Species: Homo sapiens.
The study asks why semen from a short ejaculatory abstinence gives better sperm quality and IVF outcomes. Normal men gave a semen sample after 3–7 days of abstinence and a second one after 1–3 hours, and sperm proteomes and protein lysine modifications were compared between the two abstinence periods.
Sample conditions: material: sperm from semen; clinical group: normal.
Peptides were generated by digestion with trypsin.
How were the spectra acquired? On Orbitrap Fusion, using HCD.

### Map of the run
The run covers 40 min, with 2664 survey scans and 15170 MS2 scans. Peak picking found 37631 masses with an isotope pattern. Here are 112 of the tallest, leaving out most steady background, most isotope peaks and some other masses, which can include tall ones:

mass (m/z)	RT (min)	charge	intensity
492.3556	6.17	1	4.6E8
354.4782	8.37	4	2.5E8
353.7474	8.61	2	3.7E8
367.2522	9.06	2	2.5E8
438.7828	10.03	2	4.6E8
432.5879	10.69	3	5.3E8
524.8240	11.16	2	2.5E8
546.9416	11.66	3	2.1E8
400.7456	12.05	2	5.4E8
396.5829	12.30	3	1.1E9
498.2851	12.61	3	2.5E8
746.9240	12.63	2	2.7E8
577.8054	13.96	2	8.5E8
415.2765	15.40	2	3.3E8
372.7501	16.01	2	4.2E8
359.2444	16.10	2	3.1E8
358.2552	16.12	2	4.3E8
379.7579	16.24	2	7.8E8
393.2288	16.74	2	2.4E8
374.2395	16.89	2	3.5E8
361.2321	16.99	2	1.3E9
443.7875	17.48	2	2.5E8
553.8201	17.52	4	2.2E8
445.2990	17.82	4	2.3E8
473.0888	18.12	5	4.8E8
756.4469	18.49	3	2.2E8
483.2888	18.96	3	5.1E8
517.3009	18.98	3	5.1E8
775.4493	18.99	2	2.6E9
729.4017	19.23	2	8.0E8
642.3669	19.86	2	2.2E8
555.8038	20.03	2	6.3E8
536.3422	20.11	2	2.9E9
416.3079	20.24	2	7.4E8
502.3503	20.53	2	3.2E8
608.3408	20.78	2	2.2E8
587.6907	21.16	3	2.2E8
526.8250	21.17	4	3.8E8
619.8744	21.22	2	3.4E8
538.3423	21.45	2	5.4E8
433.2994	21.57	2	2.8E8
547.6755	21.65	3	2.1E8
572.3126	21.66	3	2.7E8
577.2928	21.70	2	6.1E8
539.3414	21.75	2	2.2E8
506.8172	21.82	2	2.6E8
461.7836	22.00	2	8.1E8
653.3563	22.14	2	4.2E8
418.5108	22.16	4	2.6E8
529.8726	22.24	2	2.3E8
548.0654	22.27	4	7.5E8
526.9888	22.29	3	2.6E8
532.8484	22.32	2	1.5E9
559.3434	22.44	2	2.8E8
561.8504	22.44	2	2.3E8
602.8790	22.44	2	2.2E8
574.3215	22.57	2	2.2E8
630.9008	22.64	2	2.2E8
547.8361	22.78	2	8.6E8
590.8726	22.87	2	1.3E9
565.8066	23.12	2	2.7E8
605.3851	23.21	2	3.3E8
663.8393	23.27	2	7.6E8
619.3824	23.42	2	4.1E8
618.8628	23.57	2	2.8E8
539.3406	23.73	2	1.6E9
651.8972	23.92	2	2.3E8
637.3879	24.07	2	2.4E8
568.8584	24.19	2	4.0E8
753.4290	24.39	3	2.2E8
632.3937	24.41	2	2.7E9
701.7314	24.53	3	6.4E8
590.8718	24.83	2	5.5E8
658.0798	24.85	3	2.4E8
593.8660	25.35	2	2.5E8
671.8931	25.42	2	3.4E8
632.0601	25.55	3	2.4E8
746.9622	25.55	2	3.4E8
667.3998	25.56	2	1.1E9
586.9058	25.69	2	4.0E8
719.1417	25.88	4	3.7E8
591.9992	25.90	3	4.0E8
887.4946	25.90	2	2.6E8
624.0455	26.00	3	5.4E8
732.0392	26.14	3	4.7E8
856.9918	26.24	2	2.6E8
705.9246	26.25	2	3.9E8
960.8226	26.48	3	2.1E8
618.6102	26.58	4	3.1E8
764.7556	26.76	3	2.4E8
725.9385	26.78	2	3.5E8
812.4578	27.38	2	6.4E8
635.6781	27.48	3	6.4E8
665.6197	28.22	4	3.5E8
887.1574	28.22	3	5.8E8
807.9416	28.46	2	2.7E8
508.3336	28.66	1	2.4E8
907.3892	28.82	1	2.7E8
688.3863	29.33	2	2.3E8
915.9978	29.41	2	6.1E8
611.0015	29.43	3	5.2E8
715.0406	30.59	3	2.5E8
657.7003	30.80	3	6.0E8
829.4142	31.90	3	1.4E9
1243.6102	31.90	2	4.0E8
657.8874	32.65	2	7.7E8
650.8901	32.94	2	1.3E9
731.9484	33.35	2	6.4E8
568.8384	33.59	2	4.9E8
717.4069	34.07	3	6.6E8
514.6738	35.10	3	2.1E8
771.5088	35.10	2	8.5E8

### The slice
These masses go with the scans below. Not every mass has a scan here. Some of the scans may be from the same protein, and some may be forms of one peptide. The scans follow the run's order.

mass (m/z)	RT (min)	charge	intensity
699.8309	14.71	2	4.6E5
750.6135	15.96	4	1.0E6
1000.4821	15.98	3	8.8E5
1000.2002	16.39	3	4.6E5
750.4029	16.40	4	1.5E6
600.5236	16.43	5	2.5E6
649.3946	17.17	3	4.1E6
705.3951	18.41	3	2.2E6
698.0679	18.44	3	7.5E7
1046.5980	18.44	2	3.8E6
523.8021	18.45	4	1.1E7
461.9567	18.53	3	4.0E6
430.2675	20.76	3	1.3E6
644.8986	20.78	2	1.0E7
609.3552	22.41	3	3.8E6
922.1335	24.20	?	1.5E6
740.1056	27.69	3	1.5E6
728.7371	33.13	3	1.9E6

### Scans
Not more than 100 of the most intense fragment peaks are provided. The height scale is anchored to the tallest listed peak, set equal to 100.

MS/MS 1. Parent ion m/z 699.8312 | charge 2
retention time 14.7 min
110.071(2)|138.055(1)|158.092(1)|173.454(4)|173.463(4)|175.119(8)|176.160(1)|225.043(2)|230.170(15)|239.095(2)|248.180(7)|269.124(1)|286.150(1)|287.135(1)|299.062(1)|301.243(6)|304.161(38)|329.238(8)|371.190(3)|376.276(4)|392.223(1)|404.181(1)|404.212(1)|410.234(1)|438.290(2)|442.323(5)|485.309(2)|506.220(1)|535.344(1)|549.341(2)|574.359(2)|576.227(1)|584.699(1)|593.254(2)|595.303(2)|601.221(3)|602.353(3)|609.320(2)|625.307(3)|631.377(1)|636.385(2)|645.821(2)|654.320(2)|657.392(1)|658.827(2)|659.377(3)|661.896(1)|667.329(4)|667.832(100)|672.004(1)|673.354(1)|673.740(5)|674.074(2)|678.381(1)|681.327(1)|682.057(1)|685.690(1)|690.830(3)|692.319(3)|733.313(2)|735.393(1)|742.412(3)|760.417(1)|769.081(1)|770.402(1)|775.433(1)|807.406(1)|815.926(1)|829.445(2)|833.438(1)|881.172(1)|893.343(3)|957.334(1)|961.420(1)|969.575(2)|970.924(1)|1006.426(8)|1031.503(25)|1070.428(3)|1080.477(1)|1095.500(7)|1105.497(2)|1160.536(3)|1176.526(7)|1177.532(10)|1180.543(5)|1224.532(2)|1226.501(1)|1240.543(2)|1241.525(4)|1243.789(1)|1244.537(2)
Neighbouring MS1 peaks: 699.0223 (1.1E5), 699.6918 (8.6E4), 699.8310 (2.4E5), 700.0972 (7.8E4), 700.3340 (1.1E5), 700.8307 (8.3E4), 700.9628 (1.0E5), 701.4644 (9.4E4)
Peptide call: (tmt)-VLC(cam)GM(ox)SSDER (confidence 0.99)
Annotated peaks: y1-NH3 = 158.092, y1 = 175.119, intact tag = 230.170, y2-H2O = 286.150, y2-NH3 = 287.135, a1 = 301.243, y2 = 304.161, b1 = 329.238, b2 = 442.323, y4 = 506.220, a3 = 574.359, y5-NH3 = 576.227, y5 = 593.254, b3 = 602.353, a4 = 631.377, b4 = 659.377, parent-CH4SO²⁺ = 667.832, parent-H2O²⁺ = 690.830, y7-CH4SO = 733.313, b5-CH4SO = 742.412, b6-CH4SO = 829.445, y8-CH4SO = 893.343, y8 = 957.334, y9-CH4SO = 1006.426, b8-CH4SO = 1031.503, y9 = 1070.428, b8 = 1095.500

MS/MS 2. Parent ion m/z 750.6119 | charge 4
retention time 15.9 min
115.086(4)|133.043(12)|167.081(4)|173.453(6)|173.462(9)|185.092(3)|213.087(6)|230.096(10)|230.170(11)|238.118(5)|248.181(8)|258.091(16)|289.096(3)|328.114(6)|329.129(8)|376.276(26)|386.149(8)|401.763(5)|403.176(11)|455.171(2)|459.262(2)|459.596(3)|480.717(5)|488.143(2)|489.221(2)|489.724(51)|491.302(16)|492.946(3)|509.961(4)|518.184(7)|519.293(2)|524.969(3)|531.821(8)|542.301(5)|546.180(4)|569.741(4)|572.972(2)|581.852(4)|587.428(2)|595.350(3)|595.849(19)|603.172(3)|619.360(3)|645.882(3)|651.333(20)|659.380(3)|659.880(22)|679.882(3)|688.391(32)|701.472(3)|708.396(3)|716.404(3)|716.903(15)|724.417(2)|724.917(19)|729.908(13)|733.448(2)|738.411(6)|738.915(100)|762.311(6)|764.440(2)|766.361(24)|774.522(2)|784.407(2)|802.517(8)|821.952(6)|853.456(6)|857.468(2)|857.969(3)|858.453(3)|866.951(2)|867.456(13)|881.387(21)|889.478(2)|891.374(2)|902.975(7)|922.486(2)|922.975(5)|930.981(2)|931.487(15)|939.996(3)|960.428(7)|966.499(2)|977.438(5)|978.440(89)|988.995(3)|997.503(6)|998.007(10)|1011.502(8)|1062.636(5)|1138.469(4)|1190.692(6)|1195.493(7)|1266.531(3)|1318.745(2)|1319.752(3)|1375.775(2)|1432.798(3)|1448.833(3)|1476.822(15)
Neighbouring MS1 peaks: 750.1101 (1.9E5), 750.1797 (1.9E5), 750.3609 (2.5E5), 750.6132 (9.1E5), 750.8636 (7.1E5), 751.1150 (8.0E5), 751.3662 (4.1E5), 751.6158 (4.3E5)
Peptide call: (tmt)-K(tmt)NTPYQQGTPC(cam)AGC(cam)PDDC(cam)DK(tmt) (confidence 0.99)
Annotated peaks: immonium C(cam) = 133.043, int PD-CO = 185.092, int PD = 213.087, int PC(cam)-CO = 230.096, intact tag = 230.170, int PC(cam) = 258.091, int C(cam)AG = 289.096, int PDD = 328.114, int PC(cam)A = 329.129, y1 = 376.276, int PC(cam)AG = 386.149, b3²⁺ = 401.763, y6-H2O²⁺ = 480.717, int C(cam)PDD = 488.143, y6²⁺ = 489.724, y2 = 491.302, b5²⁺ = 531.821, int PC(cam)AGC(cam) = 546.180, y7²⁺ = 569.741, b1 = 587.428, b6²⁺ = 595.849, int PDDC(cam)D = 603.172, y3 = 651.333, b7²⁺ = 659.880, b8-NH3²⁺ = 679.882, b8²⁺ = 688.391, b2 = 701.472, b9-H2O²⁺ = 729.908, b9²⁺ = 738.915, y11²⁺ = 762.311, y4 = 766.361, a3 = 774.522, b3 = 802.517, b11-H2O²⁺ = 858.453, b11²⁺ = 867.456, y5 = 881.387, b12²⁺ = 902.975, b13-H2O²⁺ = 922.486, b13-NH3²⁺ = 922.975, b13²⁺ = 931.487, y6-H2O = 960.428, y6 = 978.440, b14²⁺ = 1011.502, b5 = 1062.636, y7 = 1138.469, b6 = 1190.692, y8 = 1195.493, y9 = 1266.531, b7 = 1318.745, b7+i = 1319.752, b8 = 1375.775, a9 = 1448.833, b9 = 1476.822

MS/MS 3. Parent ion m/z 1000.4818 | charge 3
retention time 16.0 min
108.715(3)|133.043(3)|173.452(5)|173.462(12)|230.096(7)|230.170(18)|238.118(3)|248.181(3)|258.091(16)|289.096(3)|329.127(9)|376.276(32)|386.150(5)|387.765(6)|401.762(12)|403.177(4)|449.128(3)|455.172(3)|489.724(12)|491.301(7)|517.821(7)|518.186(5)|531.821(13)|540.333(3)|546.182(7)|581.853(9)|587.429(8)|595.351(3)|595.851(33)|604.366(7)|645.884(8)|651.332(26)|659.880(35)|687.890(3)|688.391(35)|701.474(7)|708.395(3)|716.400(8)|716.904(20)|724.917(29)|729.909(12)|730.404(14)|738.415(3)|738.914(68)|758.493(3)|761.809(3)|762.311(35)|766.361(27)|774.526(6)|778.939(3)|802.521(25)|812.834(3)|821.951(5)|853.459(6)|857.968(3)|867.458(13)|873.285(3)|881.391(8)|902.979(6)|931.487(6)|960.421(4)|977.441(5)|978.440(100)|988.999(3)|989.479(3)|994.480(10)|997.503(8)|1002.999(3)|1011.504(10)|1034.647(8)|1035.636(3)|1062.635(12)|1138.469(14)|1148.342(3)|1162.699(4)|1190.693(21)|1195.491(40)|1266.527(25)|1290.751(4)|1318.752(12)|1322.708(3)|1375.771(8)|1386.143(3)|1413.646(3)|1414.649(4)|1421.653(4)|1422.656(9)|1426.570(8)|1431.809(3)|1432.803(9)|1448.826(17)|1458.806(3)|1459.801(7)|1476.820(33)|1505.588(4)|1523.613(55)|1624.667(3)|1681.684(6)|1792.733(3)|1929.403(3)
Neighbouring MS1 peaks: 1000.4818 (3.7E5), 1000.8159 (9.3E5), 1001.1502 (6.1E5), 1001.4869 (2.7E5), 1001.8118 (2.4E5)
Same neutral mass as scan 2, in a different charge state and at about the same time. Recurring here: scan 2's y4, y5, y6, y6²⁺, y7, y8, y9 and y11²⁺.
Peptide call: (tmt)-K(tmt)NTPYQQGTPC(cam)AGC(cam)PDDC(cam)DK(tmt) (confidence 0.99)
Annotated peaks: immonium C(cam) = 133.043, int PC(cam)-CO = 230.096, intact tag = 230.170, int PC(cam) = 258.091, int C(cam)AG = 289.096, int PC(cam)A = 329.127, y1 = 376.276, int PC(cam)AG = 386.150, b3²⁺ = 401.762, int C(cam)AGC(cam) = 449.128, y6²⁺ = 489.724, y2 = 491.301, b5²⁺ = 531.821, int PC(cam)AGC(cam) = 546.182, b1 = 587.429, b6²⁺ = 595.851, y3 = 651.332, b7²⁺ = 659.880, b8²⁺ = 688.391, b2 = 701.474, b9-H2O²⁺ = 729.909, b9-NH3²⁺ = 730.404, b9²⁺ = 738.914, y11²⁺ = 762.311, y4 = 766.361, a3 = 774.526, b3 = 802.521, y12²⁺ = 812.834, b11²⁺ = 867.458, y5 = 881.391, b12²⁺ = 902.979, b13²⁺ = 931.487, y6 = 978.440, parent-H2O³⁺ = 994.480, b14²⁺ = 1011.504, a5 = 1034.647, b5 = 1062.635, y7 = 1138.469, a6 = 1162.699, b6 = 1190.693, y8 = 1195.491, y9 = 1266.527, a7 = 1290.751, b7 = 1318.752, b8 = 1375.771, y10 = 1426.570, a9 = 1448.826, b9-H2O = 1458.806, b9-NH3 = 1459.801, b9 = 1476.820, y11 = 1523.613, y12 = 1624.667, y13 = 1681.684

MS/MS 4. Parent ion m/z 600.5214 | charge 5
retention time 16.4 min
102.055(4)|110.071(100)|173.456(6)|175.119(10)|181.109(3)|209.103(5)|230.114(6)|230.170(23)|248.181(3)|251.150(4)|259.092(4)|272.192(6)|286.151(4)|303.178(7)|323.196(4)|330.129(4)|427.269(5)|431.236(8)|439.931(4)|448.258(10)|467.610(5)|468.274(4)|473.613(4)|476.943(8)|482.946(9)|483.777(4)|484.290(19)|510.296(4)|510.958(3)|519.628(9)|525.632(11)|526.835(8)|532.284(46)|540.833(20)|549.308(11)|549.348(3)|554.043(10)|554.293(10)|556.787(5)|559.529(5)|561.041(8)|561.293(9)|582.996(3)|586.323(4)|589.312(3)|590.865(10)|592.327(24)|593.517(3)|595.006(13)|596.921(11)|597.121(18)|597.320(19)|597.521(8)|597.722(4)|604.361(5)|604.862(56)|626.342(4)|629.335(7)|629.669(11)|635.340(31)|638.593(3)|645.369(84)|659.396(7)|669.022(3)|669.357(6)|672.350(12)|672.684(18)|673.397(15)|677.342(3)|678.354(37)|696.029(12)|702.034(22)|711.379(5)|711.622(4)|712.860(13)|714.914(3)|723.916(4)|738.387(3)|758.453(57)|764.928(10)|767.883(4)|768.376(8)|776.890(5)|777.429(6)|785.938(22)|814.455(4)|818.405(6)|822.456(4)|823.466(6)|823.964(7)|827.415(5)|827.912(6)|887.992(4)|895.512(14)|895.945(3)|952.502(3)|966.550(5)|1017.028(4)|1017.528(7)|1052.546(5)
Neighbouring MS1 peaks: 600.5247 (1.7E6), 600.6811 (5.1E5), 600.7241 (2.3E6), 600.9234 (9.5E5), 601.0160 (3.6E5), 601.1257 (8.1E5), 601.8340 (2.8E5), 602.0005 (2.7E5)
Peptide call: (tmt)-HK(tmt)ENLQHTQAEEEAHLLTQQR (confidence 0.99)
Annotated peaks: immonium E = 102.055, immonium H = 110.071, y1 = 175.119, int AH-CO = 181.109, int AH = 209.103, int TQ = 230.114, intact tag = 230.170, int HL = 251.150, int EE = 259.092, y2-NH3 = 286.151, y2 = 303.178, b4³⁺ = 323.196, int AEE = 330.129, b3²⁺ = 427.269, y3 = 431.236, y7²⁺ = 448.258, b8³⁺ = 482.946, y8²⁺ = 483.777, b4²⁺ = 484.290, b9³⁺ = 525.632, y4 = 532.284, b5²⁺ = 540.833, b10³⁺ = 549.308, b11³⁺ = 592.327, parent-H2O⁵⁺ = 596.921, parent-NH3⁵⁺ = 597.121, parent-NH3⁵⁺+i = 597.320, parent-NH3⁵⁺+2i = 597.521, parent-NH3⁵⁺+3i = 597.722, b6²⁺ = 604.862, b12³⁺ = 635.340, y5 = 645.369, b7²⁺ = 673.397, y11²⁺ = 677.342, b13³⁺ = 678.354, b14³⁺ = 702.034, y12²⁺ = 712.860, b8-H2O²⁺ = 714.914, b8²⁺ = 723.916, y6 = 758.453, y13-H2O²⁺ = 767.883, y13-NH3²⁺ = 768.376, y13²⁺ = 776.890, b10-H2O²⁺ = 814.455, y14-H2O²⁺ = 818.405, b10²⁺ = 823.466, b10²⁺+i = 823.964, y14²⁺ = 827.415, y14²⁺+i = 827.912, b11²⁺ = 887.992, y7 = 895.512, y15²⁺ = 895.945, b12²⁺ = 952.502, y8 = 966.550, b13²⁺ = 1017.028, b13²⁺+i = 1017.528, b14²⁺ = 1052.546

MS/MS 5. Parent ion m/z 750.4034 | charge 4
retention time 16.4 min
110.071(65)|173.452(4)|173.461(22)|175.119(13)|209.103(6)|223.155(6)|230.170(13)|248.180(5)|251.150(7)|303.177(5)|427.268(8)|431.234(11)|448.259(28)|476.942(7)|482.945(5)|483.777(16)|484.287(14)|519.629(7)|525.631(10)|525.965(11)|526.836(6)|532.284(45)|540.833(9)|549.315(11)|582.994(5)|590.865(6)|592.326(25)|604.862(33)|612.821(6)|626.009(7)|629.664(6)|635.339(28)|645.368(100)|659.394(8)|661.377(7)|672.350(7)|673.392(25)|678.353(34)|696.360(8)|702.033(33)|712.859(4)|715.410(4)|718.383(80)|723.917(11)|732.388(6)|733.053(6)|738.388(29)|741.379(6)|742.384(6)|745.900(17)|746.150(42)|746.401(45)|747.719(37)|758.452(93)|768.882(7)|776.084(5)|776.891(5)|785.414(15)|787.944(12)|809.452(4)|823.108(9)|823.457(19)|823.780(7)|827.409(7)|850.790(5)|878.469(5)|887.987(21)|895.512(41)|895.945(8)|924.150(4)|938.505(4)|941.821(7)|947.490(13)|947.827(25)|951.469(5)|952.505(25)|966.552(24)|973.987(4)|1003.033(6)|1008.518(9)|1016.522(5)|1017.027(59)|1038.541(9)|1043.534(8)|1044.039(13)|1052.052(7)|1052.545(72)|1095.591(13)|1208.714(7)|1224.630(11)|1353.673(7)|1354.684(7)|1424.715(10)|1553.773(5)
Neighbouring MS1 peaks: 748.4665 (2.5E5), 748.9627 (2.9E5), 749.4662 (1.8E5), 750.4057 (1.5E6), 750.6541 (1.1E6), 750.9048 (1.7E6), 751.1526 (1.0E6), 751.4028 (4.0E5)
Same neutral mass as scan 4, at another charge and at about the same time. Recurring here: that scan's y7, y7²⁺, y8, y8²⁺, y12²⁺, y13²⁺, y14²⁺ and y15²⁺.
Peptide call: (tmt)-HK(tmt)ENLQHTQAEEEAHLLTQQR (confidence 0.99)
Annotated peaks: immonium H = 110.071, y1 = 175.119, int AH = 209.103, int HL-CO = 223.155, intact tag = 230.170, int HL = 251.150, y2 = 303.177, b3²⁺ = 427.268, y3 = 431.234, y7²⁺ = 448.259, b8³⁺ = 482.945, y8²⁺ = 483.777, b4²⁺ = 484.287, b9³⁺ = 525.631, b9³⁺+i = 525.965, y4 = 532.284, b5²⁺ = 540.833, b10³⁺ = 549.315, b11³⁺ = 592.326, b6²⁺ = 604.862, y10²⁺ = 612.821, b12³⁺ = 635.339, y5 = 645.368, b7²⁺ = 673.392, b13³⁺ = 678.353, b14³⁺ = 702.033, y12²⁺ = 712.859, b8²⁺ = 723.917, parent-H2O⁴⁺ = 745.900, parent-NH3⁴⁺ = 746.150, parent-NH3⁴⁺+i = 746.401, b15³⁺ = 747.719, y6 = 758.452, y13²⁺ = 776.891, b16³⁺ = 785.414, b9²⁺ = 787.944, b17³⁺ = 823.108, b10²⁺ = 823.457, y14²⁺ = 827.409, b11²⁺ = 887.987, y7 = 895.512, y15²⁺ = 895.945, b12²⁺ = 952.505, y8 = 966.552, b13-NH3²⁺ = 1008.518, y17²⁺ = 1016.522, b13²⁺ = 1017.027, b14-H2O²⁺ = 1043.534, b14-NH3²⁺ = 1044.039, b14²⁺ = 1052.545, y9 = 1095.591, b6 = 1208.714, y10 = 1224.630, y11 = 1353.673, y11+i = 1354.684, y12 = 1424.715

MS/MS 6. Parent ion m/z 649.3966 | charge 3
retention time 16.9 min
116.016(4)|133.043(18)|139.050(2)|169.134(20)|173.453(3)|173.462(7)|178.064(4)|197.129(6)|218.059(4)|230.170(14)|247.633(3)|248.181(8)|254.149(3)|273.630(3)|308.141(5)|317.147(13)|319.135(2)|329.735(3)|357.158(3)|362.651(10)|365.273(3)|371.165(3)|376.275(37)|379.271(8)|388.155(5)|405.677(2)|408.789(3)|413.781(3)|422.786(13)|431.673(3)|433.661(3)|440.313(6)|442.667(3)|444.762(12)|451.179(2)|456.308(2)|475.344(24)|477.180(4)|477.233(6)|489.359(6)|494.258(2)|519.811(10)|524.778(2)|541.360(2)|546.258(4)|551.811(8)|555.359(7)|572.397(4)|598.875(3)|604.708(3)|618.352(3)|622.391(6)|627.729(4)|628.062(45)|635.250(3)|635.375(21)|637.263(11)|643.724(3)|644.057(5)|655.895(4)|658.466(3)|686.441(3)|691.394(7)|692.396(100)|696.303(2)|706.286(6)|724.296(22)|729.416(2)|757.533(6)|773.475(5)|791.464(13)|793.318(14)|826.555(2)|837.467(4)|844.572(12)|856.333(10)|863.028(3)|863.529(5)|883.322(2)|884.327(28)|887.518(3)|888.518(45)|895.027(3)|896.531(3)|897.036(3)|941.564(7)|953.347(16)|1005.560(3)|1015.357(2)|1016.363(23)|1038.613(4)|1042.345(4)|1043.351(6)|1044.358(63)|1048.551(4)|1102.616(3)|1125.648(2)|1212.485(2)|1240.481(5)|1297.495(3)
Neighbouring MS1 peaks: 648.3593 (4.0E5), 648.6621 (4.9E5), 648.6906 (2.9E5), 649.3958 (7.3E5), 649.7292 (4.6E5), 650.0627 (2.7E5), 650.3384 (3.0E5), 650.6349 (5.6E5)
Peptide call: (tmt)-K(tmt)AVSPPASNM(ox)LK(tmt) (confidence 0.90)
Annotated peaks: intact tag = 230.170, b2²⁺ = 329.735, y1 = 376.275, b3²⁺ = 379.271, b4-H2O²⁺ = 413.781, b4²⁺ = 422.786, y2 = 489.359, y8-CH4SO²⁺ = 519.811, y8²⁺ = 551.811, b7²⁺ = 555.359, y3-CH4SO = 572.397, b8²⁺ = 598.875, parent-CH4SO³⁺ = 628.062, parent-NH3³⁺ = 643.724, parent-NH3³⁺+i = 644.057, b9²⁺ = 655.895, b2 = 658.466, y4-CH4SO = 686.441, b10²⁺ = 729.416, b3 = 757.533, y5-CH4SO = 773.475, b4-H2O = 826.555, y5 = 837.467, b4 = 844.572, y7-CH4SO = 941.564, y7 = 1005.560, y8-CH4SO = 1038.613, y8 = 1102.616, y9-CH4SO = 1125.648

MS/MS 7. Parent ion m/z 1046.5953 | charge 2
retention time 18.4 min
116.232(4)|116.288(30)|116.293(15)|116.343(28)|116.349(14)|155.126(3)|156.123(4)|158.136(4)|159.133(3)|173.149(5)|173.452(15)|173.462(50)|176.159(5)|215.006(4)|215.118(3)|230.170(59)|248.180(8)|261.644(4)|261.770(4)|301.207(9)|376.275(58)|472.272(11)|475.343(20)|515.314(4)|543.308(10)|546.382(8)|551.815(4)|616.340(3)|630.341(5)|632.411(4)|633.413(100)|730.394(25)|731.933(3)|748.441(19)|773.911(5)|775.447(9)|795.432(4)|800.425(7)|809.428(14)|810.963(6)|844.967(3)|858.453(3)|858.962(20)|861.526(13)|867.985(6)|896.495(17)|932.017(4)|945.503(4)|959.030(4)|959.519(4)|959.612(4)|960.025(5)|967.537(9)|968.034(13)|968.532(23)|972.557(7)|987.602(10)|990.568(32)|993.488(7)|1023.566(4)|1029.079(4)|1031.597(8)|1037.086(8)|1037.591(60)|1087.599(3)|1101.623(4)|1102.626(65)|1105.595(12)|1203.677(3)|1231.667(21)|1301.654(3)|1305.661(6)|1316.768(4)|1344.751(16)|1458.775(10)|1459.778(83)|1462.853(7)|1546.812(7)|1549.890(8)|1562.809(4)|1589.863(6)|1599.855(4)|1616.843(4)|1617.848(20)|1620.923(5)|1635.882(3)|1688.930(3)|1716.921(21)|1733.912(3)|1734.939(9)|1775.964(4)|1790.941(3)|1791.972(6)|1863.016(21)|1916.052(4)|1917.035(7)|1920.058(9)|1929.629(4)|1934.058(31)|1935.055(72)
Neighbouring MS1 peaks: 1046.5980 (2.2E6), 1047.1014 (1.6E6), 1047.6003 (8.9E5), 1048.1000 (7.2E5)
Peptide call: (tmt)-AGNASK(tmt)DEIDSAVK(tmt) (confidence 0.99)
Annotated peaks: intact tag = 230.170, b1 = 301.207, y1 = 376.275, b3 = 472.272, y2 = 475.343, a4 = 515.314, b4 = 543.308, y3 = 546.382, b7²⁺ = 551.815, b8²⁺ = 616.340, b5 = 630.341, y4 = 633.413, b10²⁺ = 730.394, y9²⁺ = 731.933, y5 = 748.441, b11²⁺ = 773.911, y10²⁺ = 775.447, b12-H2O²⁺ = 800.425, b12²⁺ = 809.428, y11²⁺ = 810.963, b13²⁺ = 858.962, y6 = 861.526, y12²⁺ = 867.985, y13²⁺ = 896.495, y7-H2O = 972.557, b6 = 987.602, y7 = 990.568, parent-H2O²⁺ = 1037.591, b7 = 1102.626, y8 = 1105.595, a8 = 1203.677, b8 = 1231.667, b9 = 1344.751, b10 = 1459.778, y9 = 1462.853, b11 = 1546.812, y10 = 1549.890, a12 = 1589.863, b12 = 1617.848, y11 = 1620.923, a13 = 1688.930, b13 = 1716.921, y13 = 1791.972

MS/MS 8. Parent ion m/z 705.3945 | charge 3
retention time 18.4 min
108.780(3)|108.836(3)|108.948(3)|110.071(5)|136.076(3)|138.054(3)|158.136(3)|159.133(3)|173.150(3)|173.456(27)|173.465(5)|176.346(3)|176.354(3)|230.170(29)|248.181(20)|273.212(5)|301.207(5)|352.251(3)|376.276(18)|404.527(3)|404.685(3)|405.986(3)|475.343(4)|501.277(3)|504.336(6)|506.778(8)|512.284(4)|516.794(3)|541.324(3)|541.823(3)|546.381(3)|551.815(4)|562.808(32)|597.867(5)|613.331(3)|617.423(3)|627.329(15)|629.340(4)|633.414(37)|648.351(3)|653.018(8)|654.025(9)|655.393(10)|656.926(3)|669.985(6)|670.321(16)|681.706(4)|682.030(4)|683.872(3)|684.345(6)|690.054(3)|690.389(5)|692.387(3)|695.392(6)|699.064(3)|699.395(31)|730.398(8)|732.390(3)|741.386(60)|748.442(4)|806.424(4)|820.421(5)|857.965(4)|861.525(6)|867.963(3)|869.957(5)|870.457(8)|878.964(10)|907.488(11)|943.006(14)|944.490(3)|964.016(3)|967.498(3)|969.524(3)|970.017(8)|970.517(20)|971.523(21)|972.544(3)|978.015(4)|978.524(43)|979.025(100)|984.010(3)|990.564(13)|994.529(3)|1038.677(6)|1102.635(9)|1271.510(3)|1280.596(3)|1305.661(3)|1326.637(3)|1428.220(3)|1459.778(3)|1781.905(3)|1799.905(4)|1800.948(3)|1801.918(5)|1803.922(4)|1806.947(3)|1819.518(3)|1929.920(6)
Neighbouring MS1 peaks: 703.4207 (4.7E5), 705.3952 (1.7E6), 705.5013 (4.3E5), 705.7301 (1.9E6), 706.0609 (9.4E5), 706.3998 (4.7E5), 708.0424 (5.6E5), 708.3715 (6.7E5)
Against scan 7, the neutral mass is about 21.99 Da heavier. Shared peaks include scan 7's b7, b7²⁺, y1, y2, y3, y4, y5 and y6. Shifted by that mass, divided by the ion's charge: scan 7's b8²⁺ to 627.329, b10²⁺ to 741.386, b12²⁺ to 820.421, b13²⁺ to 869.957, y13²⁺ to 907.488.
Peptide call: (tmt)-AGNASK(tmt)DEIDSAVK(tmt), carrying a sodium ion in place of a proton (+21.982 Da) at an undetermined site (confidence 0.90)
Annotated peaks: intact tag = 230.170, a1 = 273.212, b1 = 301.207, y1 = 376.276, y2 = 475.343, y7²⁺ = 506.778, y3 = 546.381, b7²⁺ = 551.815, b8²⁺ = 627.329, y4 = 633.414, b9²⁺ = 683.872, parent-H2O³⁺ = 699.395, b10²⁺ = 741.386, y5 = 748.442, b12²⁺ = 820.421, y6 = 861.525, b13²⁺ = 869.957, y12-NH3²⁺ = 870.457, y13²⁺ = 907.488, b7 = 1102.635

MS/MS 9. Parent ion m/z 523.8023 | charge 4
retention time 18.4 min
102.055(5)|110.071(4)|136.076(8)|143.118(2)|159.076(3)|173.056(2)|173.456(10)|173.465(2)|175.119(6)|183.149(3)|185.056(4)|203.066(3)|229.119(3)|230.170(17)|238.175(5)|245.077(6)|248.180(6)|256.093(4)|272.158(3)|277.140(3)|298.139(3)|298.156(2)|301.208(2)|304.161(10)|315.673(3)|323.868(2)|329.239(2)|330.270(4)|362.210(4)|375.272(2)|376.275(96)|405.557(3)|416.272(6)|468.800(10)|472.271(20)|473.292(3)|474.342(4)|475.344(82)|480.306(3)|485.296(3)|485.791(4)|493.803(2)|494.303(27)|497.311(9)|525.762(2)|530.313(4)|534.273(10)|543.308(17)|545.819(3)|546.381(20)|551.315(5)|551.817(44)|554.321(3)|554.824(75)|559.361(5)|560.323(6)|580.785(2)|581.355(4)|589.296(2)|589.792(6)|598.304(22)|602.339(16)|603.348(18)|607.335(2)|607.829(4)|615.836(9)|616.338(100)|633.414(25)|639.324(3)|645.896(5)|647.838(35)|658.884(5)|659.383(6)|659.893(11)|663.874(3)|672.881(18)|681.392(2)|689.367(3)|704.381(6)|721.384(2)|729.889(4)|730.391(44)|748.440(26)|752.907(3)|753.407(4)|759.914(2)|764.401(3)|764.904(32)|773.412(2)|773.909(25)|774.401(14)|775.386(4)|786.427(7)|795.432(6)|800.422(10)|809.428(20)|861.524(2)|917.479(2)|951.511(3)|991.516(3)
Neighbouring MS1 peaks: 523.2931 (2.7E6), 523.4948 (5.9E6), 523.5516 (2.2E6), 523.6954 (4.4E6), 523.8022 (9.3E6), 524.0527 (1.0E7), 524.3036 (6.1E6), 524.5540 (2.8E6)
The same neutral mass as scan 7, at another charge and at about the same time. The peaks in common include scan 7's b11²⁺, b12²⁺, y1, y2, y3, y4, y5 and y6.
Peptide call: (tmt)-AGNASK(tmt)DEIDSAVK(tmt) (confidence 0.99)
Annotated peaks: immonium E = 102.055, int AS = 159.076, int DS-H2O = 185.056, int DS = 203.066, int ID = 229.119, intact tag = 230.170, y2²⁺ = 238.175, int DE = 245.077, b1 = 301.208, y1 = 376.275, b3 = 472.271, int K(tmt)D = 473.292, y2 = 475.344, b6-H2O²⁺ = 485.296, b6-NH3²⁺ = 485.791, b6²⁺ = 494.303, b4 = 543.308, y3 = 546.381, b7²⁺ = 551.817, int SK(tmt)D = 560.323, int K(tmt)DE = 602.339, b8-H2O²⁺ = 607.335, b8-NH3²⁺ = 607.829, b8²⁺ = 616.338, y4 = 633.414, b9-H2O²⁺ = 663.874, b9²⁺ = 672.881, int SK(tmt)DE = 689.367, b10-H2O²⁺ = 721.384, b10²⁺ = 730.391, y5 = 748.440, b11-H2O²⁺ = 764.904, b11²⁺ = 773.909, b12-H2O²⁺ = 800.422, b12²⁺ = 809.428, y6 = 861.524

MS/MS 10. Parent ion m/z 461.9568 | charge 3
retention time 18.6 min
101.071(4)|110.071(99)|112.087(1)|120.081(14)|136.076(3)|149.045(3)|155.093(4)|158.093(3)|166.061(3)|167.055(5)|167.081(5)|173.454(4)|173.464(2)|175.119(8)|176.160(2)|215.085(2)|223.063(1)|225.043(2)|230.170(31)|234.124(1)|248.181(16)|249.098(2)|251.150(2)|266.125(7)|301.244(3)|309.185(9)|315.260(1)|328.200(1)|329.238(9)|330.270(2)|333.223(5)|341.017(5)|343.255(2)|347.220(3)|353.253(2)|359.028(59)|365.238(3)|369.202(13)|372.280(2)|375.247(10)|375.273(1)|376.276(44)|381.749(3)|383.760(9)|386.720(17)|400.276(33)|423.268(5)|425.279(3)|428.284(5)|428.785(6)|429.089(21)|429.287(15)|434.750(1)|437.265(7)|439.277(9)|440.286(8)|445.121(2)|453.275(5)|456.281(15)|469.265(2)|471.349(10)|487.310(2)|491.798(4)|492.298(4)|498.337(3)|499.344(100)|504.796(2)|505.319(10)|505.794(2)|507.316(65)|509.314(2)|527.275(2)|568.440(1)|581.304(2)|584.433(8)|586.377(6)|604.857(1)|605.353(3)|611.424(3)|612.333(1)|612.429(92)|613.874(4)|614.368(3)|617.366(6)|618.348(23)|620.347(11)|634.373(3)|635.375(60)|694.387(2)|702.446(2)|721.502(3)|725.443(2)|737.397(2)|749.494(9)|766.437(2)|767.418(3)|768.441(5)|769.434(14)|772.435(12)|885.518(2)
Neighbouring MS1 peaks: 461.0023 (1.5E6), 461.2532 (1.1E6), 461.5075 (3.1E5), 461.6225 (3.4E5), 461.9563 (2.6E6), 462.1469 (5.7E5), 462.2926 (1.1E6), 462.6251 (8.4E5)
Peptide call: (tmt)-VAVIHQMK(tmt) (confidence 0.99)
Annotated peaks: immonium Q = 101.071, immonium H = 110.071, intact tag = 230.170, int IH = 251.150, int HQ = 266.125, a1 = 301.244, b1 = 329.238, a2 = 372.280, b5²⁺ = 375.247, y1 = 376.276, y4²⁺ = 386.720, b2 = 400.276, y5-NH3²⁺ = 434.750, b6²⁺ = 439.277, parent-NH3³⁺ = 456.281, a3 = 471.349, b3 = 499.344, b7²⁺ = 504.796, y2 = 507.316, a4 = 584.433, b4 = 612.429, y3-H2O = 617.366, y3-NH3 = 618.348, y3 = 635.375, b5 = 749.494, y4 = 772.435, y5 = 885.518

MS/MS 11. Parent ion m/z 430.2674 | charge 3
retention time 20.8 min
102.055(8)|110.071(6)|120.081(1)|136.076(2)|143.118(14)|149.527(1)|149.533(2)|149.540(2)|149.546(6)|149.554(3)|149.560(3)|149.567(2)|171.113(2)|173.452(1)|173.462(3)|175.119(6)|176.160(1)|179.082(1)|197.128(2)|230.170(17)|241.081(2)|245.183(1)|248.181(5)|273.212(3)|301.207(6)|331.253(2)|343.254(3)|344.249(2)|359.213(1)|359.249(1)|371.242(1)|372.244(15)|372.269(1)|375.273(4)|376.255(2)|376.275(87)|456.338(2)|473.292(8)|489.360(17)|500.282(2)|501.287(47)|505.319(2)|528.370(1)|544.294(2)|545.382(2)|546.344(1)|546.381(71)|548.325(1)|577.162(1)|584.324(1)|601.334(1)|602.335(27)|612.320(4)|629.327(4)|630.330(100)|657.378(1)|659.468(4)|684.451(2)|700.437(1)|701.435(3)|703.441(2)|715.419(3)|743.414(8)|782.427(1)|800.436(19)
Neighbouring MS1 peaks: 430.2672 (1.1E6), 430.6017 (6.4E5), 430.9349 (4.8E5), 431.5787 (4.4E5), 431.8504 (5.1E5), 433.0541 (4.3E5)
Peptide call: (tmt)-AAEEIGIK(tmt) (confidence 0.99)
Annotated peaks: immonium E = 102.055, int IG-CO = 143.118, int IG = 171.113, intact tag = 230.170, y2²⁺ = 245.183, a1 = 273.212, b1 = 301.207, a2 = 344.249, y1-NH3 = 359.249, b2 = 372.244, y1 = 376.275, a3 = 473.292, y2 = 489.360, b3 = 501.287, y3-H2O = 528.370, y3 = 546.381, a4 = 602.335, b4-H2O = 612.320, b4 = 630.330, y4 = 659.468, a5 = 715.419, b5 = 743.414, b6-H2O = 782.427, b6 = 800.436

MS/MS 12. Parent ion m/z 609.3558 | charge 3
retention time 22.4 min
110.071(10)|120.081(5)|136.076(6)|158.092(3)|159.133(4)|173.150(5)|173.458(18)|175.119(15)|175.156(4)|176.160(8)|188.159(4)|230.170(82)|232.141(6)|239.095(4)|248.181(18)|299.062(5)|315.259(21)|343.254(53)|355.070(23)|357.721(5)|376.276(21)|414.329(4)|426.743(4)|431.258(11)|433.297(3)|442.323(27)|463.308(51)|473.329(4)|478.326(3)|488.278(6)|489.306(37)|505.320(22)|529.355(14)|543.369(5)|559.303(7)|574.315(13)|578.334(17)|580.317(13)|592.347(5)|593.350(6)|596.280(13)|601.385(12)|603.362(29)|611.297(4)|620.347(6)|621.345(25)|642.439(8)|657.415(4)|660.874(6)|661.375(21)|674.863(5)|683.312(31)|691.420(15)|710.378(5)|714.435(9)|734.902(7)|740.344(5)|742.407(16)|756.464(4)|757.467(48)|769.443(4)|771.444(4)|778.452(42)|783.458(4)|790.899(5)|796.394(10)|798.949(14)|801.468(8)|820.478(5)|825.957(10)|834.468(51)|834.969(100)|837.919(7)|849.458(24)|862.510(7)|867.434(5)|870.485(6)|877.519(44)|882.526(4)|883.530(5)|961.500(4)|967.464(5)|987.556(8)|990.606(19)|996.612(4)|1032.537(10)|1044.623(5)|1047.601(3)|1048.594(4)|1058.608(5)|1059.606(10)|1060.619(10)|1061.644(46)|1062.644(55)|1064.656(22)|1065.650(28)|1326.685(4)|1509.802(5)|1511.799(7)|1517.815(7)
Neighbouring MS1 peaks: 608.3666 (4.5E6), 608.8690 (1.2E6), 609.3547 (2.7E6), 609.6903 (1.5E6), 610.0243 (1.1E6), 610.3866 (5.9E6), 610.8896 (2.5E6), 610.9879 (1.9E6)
Peptide call: (tmt)-LYDLDK(tmt)DEK(tmt) (confidence 0.99)
Annotated peaks: immonium Y = 136.076, intact tag = 230.170, a1 = 315.259, b1 = 343.254, y1 = 376.276, a2 = 478.326, y4²⁺ = 489.306, y2 = 505.320, a3 = 593.350, y6²⁺ = 603.362, y3 = 620.347, b3 = 621.345, y7²⁺ = 660.874, b7²⁺ = 661.375, y8²⁺ = 742.407, b5 = 849.458

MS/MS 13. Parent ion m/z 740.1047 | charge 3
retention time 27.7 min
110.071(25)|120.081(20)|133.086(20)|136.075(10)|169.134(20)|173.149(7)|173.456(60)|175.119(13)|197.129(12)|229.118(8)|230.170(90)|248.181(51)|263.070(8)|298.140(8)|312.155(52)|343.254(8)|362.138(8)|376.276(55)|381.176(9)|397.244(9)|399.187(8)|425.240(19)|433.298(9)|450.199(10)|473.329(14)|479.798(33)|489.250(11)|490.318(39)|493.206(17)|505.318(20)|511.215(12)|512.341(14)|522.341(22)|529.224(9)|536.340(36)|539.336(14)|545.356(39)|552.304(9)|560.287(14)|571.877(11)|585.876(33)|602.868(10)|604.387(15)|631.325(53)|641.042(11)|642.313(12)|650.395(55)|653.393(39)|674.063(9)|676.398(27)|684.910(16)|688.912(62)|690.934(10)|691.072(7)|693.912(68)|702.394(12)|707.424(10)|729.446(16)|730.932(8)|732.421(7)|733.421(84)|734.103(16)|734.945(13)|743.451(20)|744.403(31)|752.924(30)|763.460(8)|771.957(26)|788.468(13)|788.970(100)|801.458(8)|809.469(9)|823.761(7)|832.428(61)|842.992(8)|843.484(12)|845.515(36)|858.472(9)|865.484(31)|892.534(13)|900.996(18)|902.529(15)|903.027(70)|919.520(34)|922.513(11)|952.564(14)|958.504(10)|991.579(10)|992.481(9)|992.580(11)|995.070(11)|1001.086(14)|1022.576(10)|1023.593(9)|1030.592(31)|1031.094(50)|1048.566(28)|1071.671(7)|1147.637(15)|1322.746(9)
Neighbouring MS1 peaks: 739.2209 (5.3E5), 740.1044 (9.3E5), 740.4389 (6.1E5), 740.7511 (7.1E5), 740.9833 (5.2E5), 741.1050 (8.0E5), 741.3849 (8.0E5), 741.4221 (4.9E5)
Peptide call: (tmt)-WK(tmt)GQLVESVGWNK(tmt) (confidence 0.99)
Annotated peaks: intact tag = 230.170, y1 = 376.276, b4²⁺ = 479.798, y2 = 490.318, b5²⁺ = 536.340, b6²⁺ = 585.876, b7²⁺ = 650.395, y3 = 676.398, b8-H2O²⁺ = 684.910, b8²⁺ = 693.912, y4 = 733.421, parent-H2O³⁺ = 734.103, b9²⁺ = 743.451, b10²⁺ = 771.957, y6 = 919.520, y7 = 1048.566, b5 = 1071.671, y8 = 1147.637

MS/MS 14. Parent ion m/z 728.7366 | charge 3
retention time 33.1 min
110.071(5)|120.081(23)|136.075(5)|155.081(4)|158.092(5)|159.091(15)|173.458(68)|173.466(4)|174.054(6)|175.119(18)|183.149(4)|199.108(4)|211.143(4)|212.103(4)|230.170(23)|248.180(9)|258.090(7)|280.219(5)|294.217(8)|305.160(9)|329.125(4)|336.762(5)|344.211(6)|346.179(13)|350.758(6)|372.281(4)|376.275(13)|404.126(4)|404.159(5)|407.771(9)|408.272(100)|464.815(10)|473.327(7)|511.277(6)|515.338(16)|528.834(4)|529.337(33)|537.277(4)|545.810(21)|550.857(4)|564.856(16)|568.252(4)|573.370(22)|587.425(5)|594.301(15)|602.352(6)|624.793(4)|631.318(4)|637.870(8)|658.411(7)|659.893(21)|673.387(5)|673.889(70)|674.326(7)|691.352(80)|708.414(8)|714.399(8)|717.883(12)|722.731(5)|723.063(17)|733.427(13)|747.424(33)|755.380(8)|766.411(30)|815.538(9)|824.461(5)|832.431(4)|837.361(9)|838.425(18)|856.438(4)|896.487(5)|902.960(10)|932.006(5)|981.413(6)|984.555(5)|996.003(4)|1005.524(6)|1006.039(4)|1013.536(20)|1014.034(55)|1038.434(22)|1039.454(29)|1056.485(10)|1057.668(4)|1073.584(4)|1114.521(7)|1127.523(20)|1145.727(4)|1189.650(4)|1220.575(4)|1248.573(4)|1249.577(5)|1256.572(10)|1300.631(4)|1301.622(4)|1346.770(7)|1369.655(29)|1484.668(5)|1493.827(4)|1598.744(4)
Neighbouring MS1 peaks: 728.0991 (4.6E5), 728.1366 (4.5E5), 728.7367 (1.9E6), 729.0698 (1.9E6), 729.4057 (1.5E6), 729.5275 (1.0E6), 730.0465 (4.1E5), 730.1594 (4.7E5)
Peptide call: (tmt)-K(tmt)LDLEAW(diox)FPGSGAFR (confidence 0.90)
Annotated peaks: immonium F = 120.081, int PG = 155.081, y1-NH3 = 158.092, immonium W = 159.091, y1 = 175.119, intact tag = 230.170, b1²⁺ = 294.217, y2-NH3 = 305.160, y7²⁺ = 346.179, b2²⁺ = 350.758, b3²⁺ = 408.272, b4²⁺ = 464.815, b5²⁺ = 529.337, y5 = 537.277, b6²⁺ = 564.856, b1 = 587.425, y6 = 594.301, b7²⁺ = 673.889, y7-NH3 = 674.326, y7 = 691.352, parent-H2O³⁺ = 722.731, parent-NH3³⁺ = 723.063, b8²⁺ = 747.424, b3 = 815.538, b10²⁺ = 824.461, y8 = 838.425, b12²⁺ = 896.487, b13²⁺ = 932.006, y9-NH3 = 1039.454, y9 = 1056.485, b5 = 1057.668, y10 = 1127.523, y11 = 1256.572, b7 = 1346.770, y12 = 1369.655, y13 = 1484.668, b8 = 1493.827

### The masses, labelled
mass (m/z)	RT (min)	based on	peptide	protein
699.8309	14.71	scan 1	(tmt)-VLC(cam)GM(ox)SSDER	HECTD1
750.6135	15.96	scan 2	(tmt)-K(tmt)NTPYQQGTPC(cam)AGC(cam)PDDC(cam)DK(tmt)	CRISP2
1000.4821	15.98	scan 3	(tmt)-K(tmt)NTPYQQGTPC(cam)AGC(cam)PDDC(cam)DK(tmt)	CRISP2
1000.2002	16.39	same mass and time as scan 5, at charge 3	(tmt)-HK(tmt)ENLQHTQAEEEAHLLTQQR	TAOK3
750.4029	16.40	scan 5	(tmt)-HK(tmt)ENLQHTQAEEEAHLLTQQR	TAOK3
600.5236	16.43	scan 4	(tmt)-HK(tmt)ENLQHTQAEEEAHLLTQQR	TAOK3
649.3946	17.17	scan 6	(tmt)-K(tmt)AVSPPASNM(ox)LK(tmt)	CRISP2
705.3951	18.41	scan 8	(tmt)-AGNASK(tmt)DEIDSAVK(tmt) + a sodium ion in place of a proton (+21.982 Da) (site open)	WARS1
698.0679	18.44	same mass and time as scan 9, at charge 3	(tmt)-AGNASK(tmt)DEIDSAVK(tmt)	WARS1
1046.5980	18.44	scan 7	(tmt)-AGNASK(tmt)DEIDSAVK(tmt)	WARS1
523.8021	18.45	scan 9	(tmt)-AGNASK(tmt)DEIDSAVK(tmt)	WARS1
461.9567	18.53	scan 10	(tmt)-VAVIHQMK(tmt)	EFL1
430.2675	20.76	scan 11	(tmt)-AAEEIGIK(tmt)	MTHFD1
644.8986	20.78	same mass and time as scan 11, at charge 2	(tmt)-AAEEIGIK(tmt)	MTHFD1
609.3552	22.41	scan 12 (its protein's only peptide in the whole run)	(tmt)-LYDLDK(tmt)DEK(tmt)	CHP1 (rests on one peptide)
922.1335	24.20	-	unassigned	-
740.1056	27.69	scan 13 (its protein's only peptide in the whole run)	(tmt)-WK(tmt)GQLVESVGWNK(tmt)	VPS18 (rests on one peptide)
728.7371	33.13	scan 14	(tmt)-K(tmt)LDLEAW(diox)FPGSGAFR	SARS1

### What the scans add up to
- Scans 2, 3 and 6: 2 peptides of Cysteine-rich secretory protein 2 (CRISP2, P16562). These scans cover residues 49-60 and 179-198 of its 243 residues.